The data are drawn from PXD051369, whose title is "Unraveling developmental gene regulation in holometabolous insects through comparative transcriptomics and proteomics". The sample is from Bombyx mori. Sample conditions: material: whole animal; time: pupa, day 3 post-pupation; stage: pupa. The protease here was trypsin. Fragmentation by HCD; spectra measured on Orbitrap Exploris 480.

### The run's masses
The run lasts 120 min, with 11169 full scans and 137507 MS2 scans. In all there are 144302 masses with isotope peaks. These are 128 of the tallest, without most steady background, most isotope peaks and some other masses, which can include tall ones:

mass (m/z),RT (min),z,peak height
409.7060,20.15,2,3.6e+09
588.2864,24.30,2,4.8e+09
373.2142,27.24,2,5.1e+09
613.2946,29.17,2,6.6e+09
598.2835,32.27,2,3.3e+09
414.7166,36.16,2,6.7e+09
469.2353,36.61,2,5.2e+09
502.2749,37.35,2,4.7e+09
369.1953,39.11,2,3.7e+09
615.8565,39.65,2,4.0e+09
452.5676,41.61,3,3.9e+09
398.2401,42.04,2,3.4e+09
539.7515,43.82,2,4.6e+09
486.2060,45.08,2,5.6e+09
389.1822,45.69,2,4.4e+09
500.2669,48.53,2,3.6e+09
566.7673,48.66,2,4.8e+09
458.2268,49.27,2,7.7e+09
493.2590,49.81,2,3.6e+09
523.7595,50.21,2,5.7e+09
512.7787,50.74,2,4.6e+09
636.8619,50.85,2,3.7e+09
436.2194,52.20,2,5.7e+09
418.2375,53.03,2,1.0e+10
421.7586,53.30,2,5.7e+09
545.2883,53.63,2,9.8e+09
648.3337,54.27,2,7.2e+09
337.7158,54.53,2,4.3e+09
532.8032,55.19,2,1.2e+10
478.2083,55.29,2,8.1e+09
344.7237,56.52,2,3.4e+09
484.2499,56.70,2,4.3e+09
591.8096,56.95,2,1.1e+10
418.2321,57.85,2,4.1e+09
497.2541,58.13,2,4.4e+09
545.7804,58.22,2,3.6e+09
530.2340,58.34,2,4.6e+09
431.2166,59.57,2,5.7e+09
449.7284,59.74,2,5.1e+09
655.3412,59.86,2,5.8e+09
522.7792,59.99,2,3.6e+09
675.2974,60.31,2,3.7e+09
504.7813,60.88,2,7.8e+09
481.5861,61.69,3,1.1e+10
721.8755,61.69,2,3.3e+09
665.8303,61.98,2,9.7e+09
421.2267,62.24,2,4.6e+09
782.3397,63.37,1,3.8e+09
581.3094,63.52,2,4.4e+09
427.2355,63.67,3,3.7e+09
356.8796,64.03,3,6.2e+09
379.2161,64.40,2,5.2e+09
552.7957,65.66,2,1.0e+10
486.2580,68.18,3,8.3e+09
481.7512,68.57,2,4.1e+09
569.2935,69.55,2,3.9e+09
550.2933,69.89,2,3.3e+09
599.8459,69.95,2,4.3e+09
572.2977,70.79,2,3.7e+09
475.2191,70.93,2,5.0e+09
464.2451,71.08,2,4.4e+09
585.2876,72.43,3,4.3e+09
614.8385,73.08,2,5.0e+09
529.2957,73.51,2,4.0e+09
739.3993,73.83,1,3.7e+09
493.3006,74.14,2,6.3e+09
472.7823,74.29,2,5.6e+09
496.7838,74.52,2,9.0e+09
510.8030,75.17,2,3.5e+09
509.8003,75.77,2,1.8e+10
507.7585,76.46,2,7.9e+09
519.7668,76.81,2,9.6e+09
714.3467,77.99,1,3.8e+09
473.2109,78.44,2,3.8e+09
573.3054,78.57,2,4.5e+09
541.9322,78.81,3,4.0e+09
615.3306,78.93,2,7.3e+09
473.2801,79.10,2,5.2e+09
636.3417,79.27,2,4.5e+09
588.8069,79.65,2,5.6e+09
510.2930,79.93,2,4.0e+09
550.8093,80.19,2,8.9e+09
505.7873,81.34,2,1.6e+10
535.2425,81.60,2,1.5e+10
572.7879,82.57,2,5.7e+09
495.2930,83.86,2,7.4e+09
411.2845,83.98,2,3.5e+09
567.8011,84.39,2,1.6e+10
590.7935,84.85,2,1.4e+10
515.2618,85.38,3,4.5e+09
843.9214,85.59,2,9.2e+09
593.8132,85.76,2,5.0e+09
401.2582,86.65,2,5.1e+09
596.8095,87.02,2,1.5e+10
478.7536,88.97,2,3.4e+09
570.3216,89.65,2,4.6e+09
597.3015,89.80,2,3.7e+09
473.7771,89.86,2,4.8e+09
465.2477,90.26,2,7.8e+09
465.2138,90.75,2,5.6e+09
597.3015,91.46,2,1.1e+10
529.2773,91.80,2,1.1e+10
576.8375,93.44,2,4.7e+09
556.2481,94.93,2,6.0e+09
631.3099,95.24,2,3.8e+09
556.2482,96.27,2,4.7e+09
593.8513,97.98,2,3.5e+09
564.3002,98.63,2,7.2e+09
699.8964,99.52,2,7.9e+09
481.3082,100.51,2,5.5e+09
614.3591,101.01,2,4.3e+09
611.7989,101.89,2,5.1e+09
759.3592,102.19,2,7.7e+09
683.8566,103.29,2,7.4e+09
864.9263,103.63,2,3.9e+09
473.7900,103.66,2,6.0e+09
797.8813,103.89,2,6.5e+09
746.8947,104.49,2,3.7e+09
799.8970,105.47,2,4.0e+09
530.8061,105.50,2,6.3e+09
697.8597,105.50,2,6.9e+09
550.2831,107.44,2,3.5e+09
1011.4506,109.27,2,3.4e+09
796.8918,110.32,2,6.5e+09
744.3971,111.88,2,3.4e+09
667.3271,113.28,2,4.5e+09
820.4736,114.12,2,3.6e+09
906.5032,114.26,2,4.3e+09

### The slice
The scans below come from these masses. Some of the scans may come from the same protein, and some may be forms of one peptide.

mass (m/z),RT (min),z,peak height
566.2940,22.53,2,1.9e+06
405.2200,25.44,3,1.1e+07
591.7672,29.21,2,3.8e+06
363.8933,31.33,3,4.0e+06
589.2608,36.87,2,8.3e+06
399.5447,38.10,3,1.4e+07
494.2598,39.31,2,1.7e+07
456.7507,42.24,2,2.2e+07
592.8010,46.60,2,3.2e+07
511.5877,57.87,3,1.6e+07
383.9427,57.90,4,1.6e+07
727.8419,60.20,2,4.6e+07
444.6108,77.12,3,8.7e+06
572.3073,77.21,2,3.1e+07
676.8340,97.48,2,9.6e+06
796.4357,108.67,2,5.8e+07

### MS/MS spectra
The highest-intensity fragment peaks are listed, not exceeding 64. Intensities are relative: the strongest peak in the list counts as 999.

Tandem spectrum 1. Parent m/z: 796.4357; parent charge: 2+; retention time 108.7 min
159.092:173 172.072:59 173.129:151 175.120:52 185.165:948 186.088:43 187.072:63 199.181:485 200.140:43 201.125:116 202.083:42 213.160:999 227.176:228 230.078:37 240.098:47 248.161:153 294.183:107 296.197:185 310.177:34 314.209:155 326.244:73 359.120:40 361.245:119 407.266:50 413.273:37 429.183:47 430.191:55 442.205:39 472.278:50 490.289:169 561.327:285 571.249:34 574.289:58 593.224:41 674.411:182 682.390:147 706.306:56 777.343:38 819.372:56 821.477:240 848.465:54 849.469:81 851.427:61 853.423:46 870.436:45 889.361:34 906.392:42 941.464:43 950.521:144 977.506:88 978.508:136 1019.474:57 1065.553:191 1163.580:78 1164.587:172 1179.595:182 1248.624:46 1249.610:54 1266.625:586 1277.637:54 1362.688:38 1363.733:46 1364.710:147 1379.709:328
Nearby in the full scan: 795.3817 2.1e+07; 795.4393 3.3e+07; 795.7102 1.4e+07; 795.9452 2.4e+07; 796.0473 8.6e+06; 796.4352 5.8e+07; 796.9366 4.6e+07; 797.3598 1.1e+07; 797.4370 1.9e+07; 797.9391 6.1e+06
Identified fragments: {"248.161": "y2", "361.245": "y3", "490.289": "y4", "561.327": "y5", "674.411": "y6", "821.477": "y7", "950.521": "y8", "1065.553": "y9", "1179.595": "y10", "1266.625": "y11", "1379.709": "y12", "213.160": "b2", "326.244": "b3", "413.273": "b4", "472.278": "y4-H2O", "1248.624": "y11-H2O", "1362.688": "y12-NH3", "185.165": "a2", "173.129": "internal LS-CO", "201.125": "internal LS", "202.083": "internal SN", "230.078": "internal ND", "359.120": "internal NDE", "430.191": "internal LSND"}
Best candidate: VLLSNDEFLAELTK (prob. 99%)
Source protein: Signal recognition particle 14 kDa protein (778480, Q0N2R9)
Another precursor seems to contribute: LISLWENNNVIFK, 2+, precursor 795.44. Ions: b2 227.176, y2 294.183, b3 314.209, y3 407.266, y7 848.465, y8 977.506, y9 1163.580

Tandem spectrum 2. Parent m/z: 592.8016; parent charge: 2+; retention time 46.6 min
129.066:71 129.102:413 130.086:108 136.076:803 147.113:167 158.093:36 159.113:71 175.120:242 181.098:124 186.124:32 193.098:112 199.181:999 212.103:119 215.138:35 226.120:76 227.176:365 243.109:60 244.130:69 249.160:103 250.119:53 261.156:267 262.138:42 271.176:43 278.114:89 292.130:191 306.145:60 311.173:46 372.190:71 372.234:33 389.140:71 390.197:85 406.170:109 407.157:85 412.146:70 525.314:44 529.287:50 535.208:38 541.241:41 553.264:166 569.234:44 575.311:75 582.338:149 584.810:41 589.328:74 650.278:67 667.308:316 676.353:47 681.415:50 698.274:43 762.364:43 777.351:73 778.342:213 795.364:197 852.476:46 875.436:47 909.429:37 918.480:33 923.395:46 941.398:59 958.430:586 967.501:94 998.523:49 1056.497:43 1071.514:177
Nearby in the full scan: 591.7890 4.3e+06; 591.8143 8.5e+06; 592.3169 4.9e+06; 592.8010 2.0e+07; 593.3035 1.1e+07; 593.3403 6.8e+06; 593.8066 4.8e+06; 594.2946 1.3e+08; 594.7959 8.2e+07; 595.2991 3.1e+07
Identified fragments: {"147.113": "y1", "261.156": "y2", "390.197": "y3", "553.264": "y4", "667.308": "y5", "795.364": "y6", "958.430": "y7", "1071.514": "y8", "227.176": "b2", "129.102": "y1-H2O", "130.086": "y1-NH3", "244.130": "y2-NH3", "372.190": "y3-H2O", "650.278": "y5-NH3", "777.351": "y6-H2O", "778.342": "y6-NH3", "941.398": "y7-NH3", "372.234": "b3-H2O", "199.181": "a2", "243.109": "internal QN", "250.119": "internal NY-CO", "278.114": "internal NY", "292.130": "internal YQ", "407.157": "internal NYE", "569.234": "internal YQNY", "136.076": "imm(Y)"}
Best candidate: ILYQNYENK (prob. 99%)
Source protein: Putative cuticle protein (BmorCPR29, C0H6M0)

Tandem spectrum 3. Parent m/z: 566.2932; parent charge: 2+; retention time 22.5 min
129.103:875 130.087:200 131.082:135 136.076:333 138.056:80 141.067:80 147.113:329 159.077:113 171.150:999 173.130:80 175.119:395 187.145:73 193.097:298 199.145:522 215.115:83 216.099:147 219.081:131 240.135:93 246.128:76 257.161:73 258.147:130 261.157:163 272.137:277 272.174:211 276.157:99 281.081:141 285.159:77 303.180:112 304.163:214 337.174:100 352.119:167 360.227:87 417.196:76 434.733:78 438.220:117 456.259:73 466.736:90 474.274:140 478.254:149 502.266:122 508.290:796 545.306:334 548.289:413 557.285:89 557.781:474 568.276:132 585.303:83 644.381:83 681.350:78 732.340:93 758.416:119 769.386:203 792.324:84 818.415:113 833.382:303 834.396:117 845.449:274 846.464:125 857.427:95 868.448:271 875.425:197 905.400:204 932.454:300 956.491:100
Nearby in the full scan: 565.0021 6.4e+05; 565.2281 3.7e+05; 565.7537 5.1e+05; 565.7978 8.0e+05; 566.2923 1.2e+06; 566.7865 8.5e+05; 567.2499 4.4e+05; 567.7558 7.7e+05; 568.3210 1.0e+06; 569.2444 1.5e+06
Identified fragments: {"147.113": "y1", "261.157": "y2", "360.227": "y3", "474.274": "y4", "545.306": "y5", "644.381": "y6", "758.416": "y7", "845.449": "y8", "159.077": "b2", "129.103": "y1-H2O", "130.087": "y1-NH3", "956.491": "y9-NH3", "478.254": "y9-H2O^2", "141.067": "b2-H2O", "131.082": "a2", "557.285": "precursor-H2O^2", "557.781": "precursor-NH3^2", "285.159": "internal NVA"}
Best candidate: ASQSNVANVNK (prob. 99%)
Source protein: RRM domain-containing protein (A0A8R2ARG4)
Another precursor seems to contribute: VVVTM[+15.9949]EHTAK, 2+, precursor 565.80. Ions: b2 199.145, y4 456.259, y5 585.303, y6 732.340, y7 833.382, y8 932.454

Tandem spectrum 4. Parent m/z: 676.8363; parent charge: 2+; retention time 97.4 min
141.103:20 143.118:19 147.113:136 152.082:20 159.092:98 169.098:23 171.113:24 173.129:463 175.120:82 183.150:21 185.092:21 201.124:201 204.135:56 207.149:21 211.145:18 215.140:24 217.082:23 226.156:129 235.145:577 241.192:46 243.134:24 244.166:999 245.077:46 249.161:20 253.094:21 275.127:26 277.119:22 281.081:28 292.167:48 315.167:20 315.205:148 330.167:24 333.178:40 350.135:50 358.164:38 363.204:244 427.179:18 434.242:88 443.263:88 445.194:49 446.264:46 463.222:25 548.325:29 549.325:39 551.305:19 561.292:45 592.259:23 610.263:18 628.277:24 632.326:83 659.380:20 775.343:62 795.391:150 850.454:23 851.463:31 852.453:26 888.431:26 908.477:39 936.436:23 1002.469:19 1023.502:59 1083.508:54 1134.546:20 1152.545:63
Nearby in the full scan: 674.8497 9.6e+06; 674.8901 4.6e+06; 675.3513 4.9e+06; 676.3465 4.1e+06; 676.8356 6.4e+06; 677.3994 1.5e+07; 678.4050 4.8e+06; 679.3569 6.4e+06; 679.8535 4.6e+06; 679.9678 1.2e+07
Identified fragments: {"147.113": "y1", "204.135": "y2", "333.178": "y3", "446.264": "y4", "561.292": "y5", "632.326": "y6", "795.391": "y7", "908.477": "y8", "1023.502": "y9", "1152.545": "y10", "201.124": "b2", "330.167": "b3", "445.194": "b4", "315.167": "y3-H2O", "1134.546": "y10-H2O", "427.179": "b4-H2O", "173.129": "a2", "350.135": "internal YAD", "358.164": "internal LED", "463.222": "internal DIYA"}
Best candidate: SLEDIYADLEGK (prob. 99%)
Source protein: Major facilitator superfamily (MFS) profile domain-containing protein (A0A8R1WF79)

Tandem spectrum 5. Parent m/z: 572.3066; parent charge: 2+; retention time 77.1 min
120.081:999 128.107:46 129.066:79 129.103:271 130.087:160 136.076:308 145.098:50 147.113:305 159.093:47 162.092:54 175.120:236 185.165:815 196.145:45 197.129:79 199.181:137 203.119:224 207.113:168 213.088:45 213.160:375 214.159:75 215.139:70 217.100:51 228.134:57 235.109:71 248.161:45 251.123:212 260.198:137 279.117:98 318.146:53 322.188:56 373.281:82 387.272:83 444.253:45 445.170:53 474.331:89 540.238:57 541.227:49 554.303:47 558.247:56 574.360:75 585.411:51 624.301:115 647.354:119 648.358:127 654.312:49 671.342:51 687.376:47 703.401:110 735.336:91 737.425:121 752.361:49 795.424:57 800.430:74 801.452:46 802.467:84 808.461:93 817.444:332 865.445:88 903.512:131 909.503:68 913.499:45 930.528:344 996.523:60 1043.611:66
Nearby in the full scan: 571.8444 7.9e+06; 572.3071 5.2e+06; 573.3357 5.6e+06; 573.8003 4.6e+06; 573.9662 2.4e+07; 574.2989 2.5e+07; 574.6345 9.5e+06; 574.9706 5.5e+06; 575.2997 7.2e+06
Identified fragments: {"147.113": "y1", "260.198": "y2", "373.281": "y3", "574.360": "y5", "737.425": "y6", "808.461": "y7", "909.503": "y8", "996.523": "y9", "235.109": "b2", "129.103": "y1-H2O", "130.087": "y1-NH3", "217.100": "b2-H2O", "318.146": "b3-H2O", "207.113": "a2", "120.081": "imm(F)", "136.076": "imm(Y)"}
Best candidate: FSTAYSNLLK (prob. 99%)
Source protein: Signal recognition particle 14 kDa protein (778480, Q0N2R9)
Another precursor seems to contribute: VLLNNDTLLK, 2+, precursor 571.84. Ions: b2 213.160, y4 474.331, y6 703.401, y7 817.444, y8 930.528, y9 1043.611

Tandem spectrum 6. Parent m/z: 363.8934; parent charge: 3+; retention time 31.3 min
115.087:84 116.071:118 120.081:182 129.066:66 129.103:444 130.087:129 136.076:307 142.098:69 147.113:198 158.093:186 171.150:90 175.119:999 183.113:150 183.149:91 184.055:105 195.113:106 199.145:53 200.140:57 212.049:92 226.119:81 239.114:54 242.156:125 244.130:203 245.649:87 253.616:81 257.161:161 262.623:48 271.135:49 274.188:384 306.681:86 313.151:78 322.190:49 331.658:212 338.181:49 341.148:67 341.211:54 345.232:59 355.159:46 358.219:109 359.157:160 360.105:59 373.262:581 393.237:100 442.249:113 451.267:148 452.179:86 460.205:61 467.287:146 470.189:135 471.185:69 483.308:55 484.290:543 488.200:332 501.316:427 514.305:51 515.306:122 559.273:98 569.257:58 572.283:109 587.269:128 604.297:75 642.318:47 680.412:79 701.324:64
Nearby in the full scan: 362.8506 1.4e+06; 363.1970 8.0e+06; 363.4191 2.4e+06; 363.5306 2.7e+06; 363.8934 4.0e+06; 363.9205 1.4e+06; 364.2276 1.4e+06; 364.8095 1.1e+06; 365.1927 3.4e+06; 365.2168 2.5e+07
Identified fragments: {"175.119": "y1", "680.412": "y6", "467.287": "y8^2", "158.093": "y1-NH3", "393.237": "b3-NH3", "245.649": "b4-NH3^2", "358.219": "precursor-NH3^3"}
Best candidate: RPRPPIPTR (prob. 90%)
Source protein: RRM domain-containing protein (A0A8R2ARG4)
Another precursor seems to contribute: KDDEVQVVR, 3+, precursor 363.20. Ions: b2 244.130, y2 274.188, b3 359.157, b4 488.200, y4 501.316, b5 587.269

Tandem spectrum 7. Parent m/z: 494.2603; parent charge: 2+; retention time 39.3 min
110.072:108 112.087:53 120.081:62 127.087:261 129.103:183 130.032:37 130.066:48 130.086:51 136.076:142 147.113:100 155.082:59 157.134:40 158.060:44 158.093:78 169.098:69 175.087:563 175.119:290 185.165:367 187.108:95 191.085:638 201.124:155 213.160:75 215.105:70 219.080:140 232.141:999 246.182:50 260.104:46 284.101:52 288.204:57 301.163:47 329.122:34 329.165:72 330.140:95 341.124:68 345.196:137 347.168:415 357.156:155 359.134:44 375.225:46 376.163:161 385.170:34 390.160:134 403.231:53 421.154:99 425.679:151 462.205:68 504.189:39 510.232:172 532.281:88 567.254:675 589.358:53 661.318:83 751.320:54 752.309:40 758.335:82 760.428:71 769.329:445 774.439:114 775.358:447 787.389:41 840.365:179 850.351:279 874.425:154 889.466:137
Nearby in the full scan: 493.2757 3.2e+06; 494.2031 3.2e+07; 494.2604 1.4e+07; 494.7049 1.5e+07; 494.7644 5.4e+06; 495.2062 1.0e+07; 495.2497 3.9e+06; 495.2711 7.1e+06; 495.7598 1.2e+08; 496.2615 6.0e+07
Identified fragments: {"175.119": "y1", "403.231": "y3", "532.281": "y4", "661.318": "y5", "775.358": "y6", "874.425": "y7", "213.160": "b2", "158.093": "y1-NH3", "758.335": "y6-NH3", "185.165": "a2", "112.087": "imm(R-NH3)"}
Best candidate: LVNEEIDR (prob. 99%)
Source protein: Major facilitator superfamily (MFS) profile domain-containing protein (A0A8R1WF79)

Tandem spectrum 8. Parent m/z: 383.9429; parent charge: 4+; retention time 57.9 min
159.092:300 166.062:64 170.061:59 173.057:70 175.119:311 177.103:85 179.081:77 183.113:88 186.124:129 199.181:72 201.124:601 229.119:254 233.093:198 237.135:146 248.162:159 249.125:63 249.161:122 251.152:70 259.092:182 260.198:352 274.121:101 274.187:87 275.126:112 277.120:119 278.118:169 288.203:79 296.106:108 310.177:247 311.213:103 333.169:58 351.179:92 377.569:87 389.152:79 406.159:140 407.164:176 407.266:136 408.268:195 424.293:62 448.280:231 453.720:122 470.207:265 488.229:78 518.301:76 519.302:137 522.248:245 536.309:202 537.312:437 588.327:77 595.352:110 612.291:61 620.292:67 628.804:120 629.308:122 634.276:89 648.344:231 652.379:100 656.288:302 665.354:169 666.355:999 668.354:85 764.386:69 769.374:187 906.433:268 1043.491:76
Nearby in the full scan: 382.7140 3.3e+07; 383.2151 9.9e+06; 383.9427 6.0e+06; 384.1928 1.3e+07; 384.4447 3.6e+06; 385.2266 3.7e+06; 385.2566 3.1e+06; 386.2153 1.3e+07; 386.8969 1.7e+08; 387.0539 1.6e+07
Identified fragments: {"310.177": "y2", "470.207": "y3", "656.288": "y4", "769.374": "y5", "906.433": "y6", "453.720": "y6^2", "1043.491": "y7", "522.248": "y7^2", "628.804": "y9^2", "764.386": "b6", "612.291": "b9^2", "620.292": "y9-NH3^2", "249.161": "a2", "351.179": "internal NVH", "159.092": "imm(W)", "629.308": "y9^2 iso1"}
Best candidate: LYNVHHIWC[+57.0215]YK (prob. 99%)
Source protein: NIPSNAP domain-containing protein (A0A8R2M2P3)

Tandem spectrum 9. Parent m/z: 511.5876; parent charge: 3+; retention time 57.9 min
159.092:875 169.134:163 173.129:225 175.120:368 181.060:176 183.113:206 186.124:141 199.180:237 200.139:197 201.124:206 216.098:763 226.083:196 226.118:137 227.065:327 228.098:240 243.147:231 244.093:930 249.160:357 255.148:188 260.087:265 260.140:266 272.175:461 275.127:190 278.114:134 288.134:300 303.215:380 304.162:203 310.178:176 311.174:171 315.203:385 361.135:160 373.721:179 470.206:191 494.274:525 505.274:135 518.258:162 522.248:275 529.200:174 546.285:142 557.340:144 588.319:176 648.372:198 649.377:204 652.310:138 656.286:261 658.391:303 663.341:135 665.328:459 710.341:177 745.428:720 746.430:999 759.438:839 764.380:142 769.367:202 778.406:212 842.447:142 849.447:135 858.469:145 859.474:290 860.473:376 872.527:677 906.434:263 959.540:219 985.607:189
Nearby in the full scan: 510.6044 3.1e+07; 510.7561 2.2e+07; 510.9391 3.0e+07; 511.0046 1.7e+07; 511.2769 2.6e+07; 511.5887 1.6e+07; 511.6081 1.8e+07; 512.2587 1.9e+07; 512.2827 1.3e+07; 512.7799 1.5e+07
The same neutral mass as scan 8, in a different charge state and at about the same time. The peaks in common include scan 8's b6, y2, y3, y4, y5, y6 and y7^2.
Identified fragments: {"310.178": "y2", "470.206": "y3", "656.286": "y4", "769.367": "y5", "906.434": "y6", "522.248": "y7^2", "710.341": "y10^2", "764.380": "b6", "859.474": "b7-H2O", "249.160": "a2", "159.092": "imm(W)"}
Best candidate: LYNVHHIWC[+57.0215]YK (prob. 99%)
Source protein: NIPSNAP domain-containing protein (A0A8R2M2P3)
Another precursor seems to contribute: SSALFVDER, 2+, precursor 512.26. Ions: y1 175.120, y2 304.162, y4 518.258, y5 665.328, y6 778.406, y7 849.447

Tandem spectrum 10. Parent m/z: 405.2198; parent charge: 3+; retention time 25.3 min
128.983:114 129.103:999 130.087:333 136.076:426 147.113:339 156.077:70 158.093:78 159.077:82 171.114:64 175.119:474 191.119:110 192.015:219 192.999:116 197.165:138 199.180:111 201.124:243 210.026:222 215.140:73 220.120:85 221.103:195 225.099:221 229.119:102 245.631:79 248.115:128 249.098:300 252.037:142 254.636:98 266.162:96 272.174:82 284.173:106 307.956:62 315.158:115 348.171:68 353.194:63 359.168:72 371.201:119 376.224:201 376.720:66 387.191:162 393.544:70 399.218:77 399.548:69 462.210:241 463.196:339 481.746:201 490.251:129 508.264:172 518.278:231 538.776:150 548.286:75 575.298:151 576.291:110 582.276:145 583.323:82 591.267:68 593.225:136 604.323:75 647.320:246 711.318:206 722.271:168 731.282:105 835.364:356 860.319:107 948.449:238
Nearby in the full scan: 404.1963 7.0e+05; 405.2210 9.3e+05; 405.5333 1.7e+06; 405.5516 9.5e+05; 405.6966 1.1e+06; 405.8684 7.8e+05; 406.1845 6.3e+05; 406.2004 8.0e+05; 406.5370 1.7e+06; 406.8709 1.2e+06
Identified fragments: {"147.113": "y1", "284.173": "y2", "371.201": "y3", "508.264": "y4", "254.636": "y4^2", "129.103": "y1-H2O", "130.087": "y1-NH3", "266.162": "y2-H2O", "353.194": "y3-H2O", "490.251": "y4-H2O", "245.631": "y4-H2O^2", "604.323": "y5-NH3", "248.115": "b2-H2O", "249.098": "b2-NH3", "348.171": "b3-NH3", "462.210": "b4-H2O", "463.196": "b4-NH3", "575.298": "b5-H2O", "399.218": "precursor-H2O^3", "399.548": "precursor-NH3^3"}
Best candidate: QHVDLIHSHK (prob. 90%)
Source protein: NIPSNAP domain-containing protein (A0A8R2M2P3)

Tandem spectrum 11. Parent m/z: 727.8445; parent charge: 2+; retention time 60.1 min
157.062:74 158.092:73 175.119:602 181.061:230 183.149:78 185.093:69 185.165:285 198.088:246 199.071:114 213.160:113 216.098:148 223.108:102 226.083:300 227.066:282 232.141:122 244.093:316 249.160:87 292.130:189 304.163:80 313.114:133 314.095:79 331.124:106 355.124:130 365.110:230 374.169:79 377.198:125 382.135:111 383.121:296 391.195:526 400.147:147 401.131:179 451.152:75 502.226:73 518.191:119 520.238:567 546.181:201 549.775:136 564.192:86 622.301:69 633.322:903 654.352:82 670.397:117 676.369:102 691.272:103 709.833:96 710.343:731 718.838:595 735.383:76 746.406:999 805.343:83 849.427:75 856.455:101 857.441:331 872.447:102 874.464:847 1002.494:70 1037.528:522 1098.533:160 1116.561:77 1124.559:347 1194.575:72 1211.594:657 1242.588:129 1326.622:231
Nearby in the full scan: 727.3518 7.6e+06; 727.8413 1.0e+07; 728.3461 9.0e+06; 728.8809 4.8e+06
Identified fragments: {"175.119": "y1", "304.163": "y2", "391.195": "y3", "520.238": "y4", "633.322": "y5", "746.406": "y6", "874.464": "y7", "1037.528": "y8", "1124.559": "y9", "1211.594": "y10", "1326.622": "y11", "244.093": "b2", "331.124": "b3", "158.092": "y1-NH3", "374.169": "y3-NH3", "502.226": "y4-H2O", "856.455": "y7-H2O", "857.441": "y7-NH3", "1194.575": "y10-NH3", "226.083": "b2-H2O", "227.066": "b2-NH3", "313.114": "b3-H2O", "400.147": "b4-H2O", "401.131": "b4-NH3", "564.192": "b5-NH3", "691.272": "b6-H2O", "805.343": "b7-NH3", "216.098": "a2", "718.838": "precursor-H2O^2", "292.130": "internal YQ"}
Best candidate: QDSSYQLLESER (prob. 99%)
Source protein: NIPSNAP domain-containing protein (A0A8R2M2P3)

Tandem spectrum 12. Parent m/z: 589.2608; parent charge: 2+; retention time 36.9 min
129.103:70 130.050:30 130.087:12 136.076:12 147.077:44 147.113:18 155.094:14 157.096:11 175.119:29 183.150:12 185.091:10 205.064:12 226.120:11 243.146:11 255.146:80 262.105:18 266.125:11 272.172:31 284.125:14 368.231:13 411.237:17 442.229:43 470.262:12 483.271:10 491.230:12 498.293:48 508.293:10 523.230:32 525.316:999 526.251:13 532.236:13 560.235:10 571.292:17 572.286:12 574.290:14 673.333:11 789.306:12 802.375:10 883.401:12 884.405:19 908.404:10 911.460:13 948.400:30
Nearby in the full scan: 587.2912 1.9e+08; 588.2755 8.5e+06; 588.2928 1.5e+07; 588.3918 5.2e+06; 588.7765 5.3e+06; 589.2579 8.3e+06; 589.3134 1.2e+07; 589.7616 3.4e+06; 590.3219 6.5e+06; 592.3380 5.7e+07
Identified fragments: {"147.077": "y1", "262.105": "y2", "243.146": "b2", "411.237": "b4", "673.333": "b6", "802.375": "b7", "130.050": "y1-NH3", "226.120": "b2-NH3"}
Best candidate: KNPADFENDQ (prob. 90%)
Source protein: Cytochrome b-c1 complex subunit 8 (101745824, A0A8R1WHR8)

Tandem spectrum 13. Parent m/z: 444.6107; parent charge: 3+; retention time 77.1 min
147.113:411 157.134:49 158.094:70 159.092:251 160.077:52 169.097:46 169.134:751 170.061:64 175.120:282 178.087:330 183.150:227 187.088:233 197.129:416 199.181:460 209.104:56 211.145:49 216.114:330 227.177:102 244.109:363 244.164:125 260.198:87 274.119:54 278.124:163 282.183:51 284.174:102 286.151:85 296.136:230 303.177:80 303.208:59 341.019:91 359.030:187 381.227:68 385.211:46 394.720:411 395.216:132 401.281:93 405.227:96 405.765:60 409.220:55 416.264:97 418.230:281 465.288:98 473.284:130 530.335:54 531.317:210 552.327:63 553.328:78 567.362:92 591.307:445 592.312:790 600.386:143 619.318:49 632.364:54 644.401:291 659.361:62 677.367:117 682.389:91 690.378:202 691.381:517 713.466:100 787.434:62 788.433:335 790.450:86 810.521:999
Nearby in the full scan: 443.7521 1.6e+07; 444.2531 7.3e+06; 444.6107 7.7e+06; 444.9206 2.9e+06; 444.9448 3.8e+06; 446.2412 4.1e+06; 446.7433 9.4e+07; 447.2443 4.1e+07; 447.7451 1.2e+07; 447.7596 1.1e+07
Identified fragments: {"175.120": "y1", "303.177": "y3", "416.264": "y4", "600.386": "y6", "713.466": "y7", "810.521": "y8", "405.765": "y8^2", "553.328": "y11^2", "227.177": "b2", "158.094": "y1-NH3", "286.151": "y3-NH3", "199.181": "a2", "278.124": "internal SAH-H2O", "282.183": "internal PIA", "296.136": "internal SAH", "409.220": "internal ISAH"}
Best candidate: LISAHPIALIGAR (prob. 99%)
Source protein: Major facilitator superfamily (MFS) profile domain-containing protein (A0A8R1WF79)

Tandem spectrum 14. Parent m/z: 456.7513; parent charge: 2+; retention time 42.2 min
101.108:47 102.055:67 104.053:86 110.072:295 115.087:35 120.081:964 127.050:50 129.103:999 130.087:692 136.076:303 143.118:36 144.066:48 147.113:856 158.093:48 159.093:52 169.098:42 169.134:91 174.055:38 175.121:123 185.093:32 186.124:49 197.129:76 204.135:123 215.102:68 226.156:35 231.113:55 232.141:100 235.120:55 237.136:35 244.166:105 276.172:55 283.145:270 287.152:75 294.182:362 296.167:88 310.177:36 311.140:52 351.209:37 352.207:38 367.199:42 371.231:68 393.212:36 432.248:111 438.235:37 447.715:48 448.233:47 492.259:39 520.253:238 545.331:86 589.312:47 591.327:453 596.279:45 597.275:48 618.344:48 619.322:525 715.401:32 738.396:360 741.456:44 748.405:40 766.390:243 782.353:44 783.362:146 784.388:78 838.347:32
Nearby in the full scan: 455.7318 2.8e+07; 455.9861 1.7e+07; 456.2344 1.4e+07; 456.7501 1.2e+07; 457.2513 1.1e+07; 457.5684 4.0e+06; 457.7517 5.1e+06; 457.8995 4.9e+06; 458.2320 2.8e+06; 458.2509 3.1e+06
Identified fragments: {"147.113": "y1", "294.182": "y2", "520.253": "b4", "619.322": "b5", "766.390": "b6", "129.103": "y1-H2O", "130.087": "y1-NH3", "276.172": "y2-H2O", "748.405": "y6-NH3", "287.152": "b2-NH3", "492.259": "a4", "591.327": "a5", "738.396": "a6", "101.108": "imm(K)", "102.055": "imm(E)", "120.081": "imm(F)"}
Best candidate: FRESVFK (prob. 85%); else anything else (prob. 15%)
Source protein: Cytochrome b-c1 complex subunit 8 (101745824, A0A8R1WHR8)

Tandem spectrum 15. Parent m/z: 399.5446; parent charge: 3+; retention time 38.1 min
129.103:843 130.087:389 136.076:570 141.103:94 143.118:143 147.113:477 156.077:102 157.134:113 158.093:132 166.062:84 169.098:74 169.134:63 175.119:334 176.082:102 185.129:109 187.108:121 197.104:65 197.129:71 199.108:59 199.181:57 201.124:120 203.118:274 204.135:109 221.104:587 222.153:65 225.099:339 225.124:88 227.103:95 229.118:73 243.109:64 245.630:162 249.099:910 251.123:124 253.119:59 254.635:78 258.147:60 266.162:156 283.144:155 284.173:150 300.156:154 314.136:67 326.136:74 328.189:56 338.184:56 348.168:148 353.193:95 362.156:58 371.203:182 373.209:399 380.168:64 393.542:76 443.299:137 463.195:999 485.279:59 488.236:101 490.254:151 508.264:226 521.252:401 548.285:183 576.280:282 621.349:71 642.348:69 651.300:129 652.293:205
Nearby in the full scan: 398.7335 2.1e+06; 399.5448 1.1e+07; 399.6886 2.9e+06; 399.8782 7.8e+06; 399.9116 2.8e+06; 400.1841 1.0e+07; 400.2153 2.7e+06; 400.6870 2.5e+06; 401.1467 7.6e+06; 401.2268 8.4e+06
Compared with scan 10, this peptide measures about 17.03 Da lighter. Shared peaks include that scan's y1, y2, y3, y4 and y4^2.
Identified fragments: {"147.113": "y1", "284.173": "y2", "371.203": "y3", "508.264": "y4", "254.635": "y4^2", "621.349": "y5", "249.099": "b2", "348.168": "b3", "463.195": "b4", "576.280": "b5", "129.103": "y1-H2O", "130.087": "y1-NH3", "266.162": "y2-H2O", "353.193": "y3-H2O", "490.254": "y4-H2O", "245.630": "y4-H2O^2", "221.104": "a2", "548.285": "a5", "393.542": "precursor-H2O^3", "197.104": "internal HS-CO", "201.124": "internal DL-CO", "225.099": "internal HS", "229.118": "internal DL", "328.189": "internal VDL", "338.184": "internal IHS", "362.156": "internal HSH"}
Best candidate: [-17.0265]-QHVDLIHSHK (prob. 99%)
Source protein: NIPSNAP domain-containing protein (A0A8R2M2P3)

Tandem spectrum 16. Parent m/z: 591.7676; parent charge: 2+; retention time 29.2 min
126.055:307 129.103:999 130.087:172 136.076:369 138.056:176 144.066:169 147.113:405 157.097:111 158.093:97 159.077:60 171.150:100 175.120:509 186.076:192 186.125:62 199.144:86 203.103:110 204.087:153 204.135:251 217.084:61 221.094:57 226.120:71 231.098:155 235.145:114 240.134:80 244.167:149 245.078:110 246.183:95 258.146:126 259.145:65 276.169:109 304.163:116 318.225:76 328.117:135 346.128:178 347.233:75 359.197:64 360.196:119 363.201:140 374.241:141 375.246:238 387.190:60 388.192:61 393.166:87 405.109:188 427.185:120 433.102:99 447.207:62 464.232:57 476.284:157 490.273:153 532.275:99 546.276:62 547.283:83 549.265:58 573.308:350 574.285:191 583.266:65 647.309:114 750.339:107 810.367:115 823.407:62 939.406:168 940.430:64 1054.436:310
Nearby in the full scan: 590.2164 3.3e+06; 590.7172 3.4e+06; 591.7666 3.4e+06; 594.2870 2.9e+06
Identified fragments: {"175.120": "y1", "304.163": "y2", "532.275": "y4", "647.309": "y5", "810.367": "y6", "939.406": "y7", "1054.436": "y8", "750.339": "b6", "158.093": "y1-NH3", "226.120": "b2-H2O", "136.076": "imm(Y)"}
Best candidate: KDEYDVEER (prob. 99%)
Source protein: RRM domain-containing protein (A0A8R2ARG4)

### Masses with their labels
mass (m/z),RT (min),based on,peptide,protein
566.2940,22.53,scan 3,ASQSNVANVNK,RRM domain-containing protein (A0A8R2ARG4)
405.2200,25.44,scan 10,QHVDLIHSHK,NIPSNAP domain-containing protein (A0A8R2M2P3)
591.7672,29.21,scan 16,KDEYDVEER,RRM domain-containing protein (A0A8R2ARG4)
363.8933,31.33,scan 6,RPRPPIPTR,RRM domain-containing protein (A0A8R2ARG4)
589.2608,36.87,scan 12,KNPADFENDQ,Cytochrome b-c1 complex subunit 8 (A0A8R1WHR8)
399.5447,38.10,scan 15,[-17.0265]-QHVDLIHSHK,NIPSNAP domain-containing protein (A0A8R2M2P3)
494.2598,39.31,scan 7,LVNEEIDR,Major facilitator superfamily (MFS) profile domain-containing protein (A0A8R1WF79)
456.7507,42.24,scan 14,FRESVFK,Cytochrome b-c1 complex subunit 8 (A0A8R1WHR8)
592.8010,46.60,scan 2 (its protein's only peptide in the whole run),ILYQNYENK,BmorCPR29 (rests on one peptide)
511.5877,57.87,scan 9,LYNVHHIWC[+57.0215]YK,NIPSNAP domain-containing protein (A0A8R2M2P3)
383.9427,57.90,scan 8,LYNVHHIWC[+57.0215]YK,NIPSNAP domain-containing protein (A0A8R2M2P3)
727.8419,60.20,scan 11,QDSSYQLLESER,NIPSNAP domain-containing protein (A0A8R2M2P3)
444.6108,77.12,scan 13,LISAHPIALIGAR,Major facilitator superfamily (MFS) profile domain-containing protein (A0A8R1WF79)
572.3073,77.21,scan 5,FSTAYSNLLK,Signal recognition particle 14 kDa protein (Q0N2R9)
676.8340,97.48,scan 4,SLEDIYADLEGK,Major facilitator superfamily (MFS) profile domain-containing protein (A0A8R1WF79)
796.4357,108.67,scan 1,VLLSNDEFLAELTK,Signal recognition particle 14 kDa protein (Q0N2R9)

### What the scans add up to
- Scans 1 and 5: 2 peptides of Signal recognition particle 14 kDa protein (778480, Q0N2R9). These scans cover residues 2-15 and 78-87 of its 107 residues.
- Scans 3, 6 and 16: 3 peptides of RRM domain-containing protein (A0A8R2ARG4). These scans cover residues 374-382, 545-553 and 961-971 of its 1162 residues.
- Scans 4, 7 and 13: 3 peptides of Major facilitator superfamily (MFS) profile domain-containing protein (A0A8R1WF79). These scans cover residues 112-124, 231-238 and 461-472 of its 488 residues.
- Scans 8, 9, 10, 11 and 15: 3 peptides of NIPSNAP domain-containing protein (A0A8R2M2P3). These scans cover residues 81-90, 133-144 and 217-227 of its 273 residues.
- Scans 12 and 14: 2 peptides of Cytochrome b-c1 complex subunit 8 (101745824, A0A8R1WHR8). These scans cover residues 42-48 and 73-82 of its 82 residues.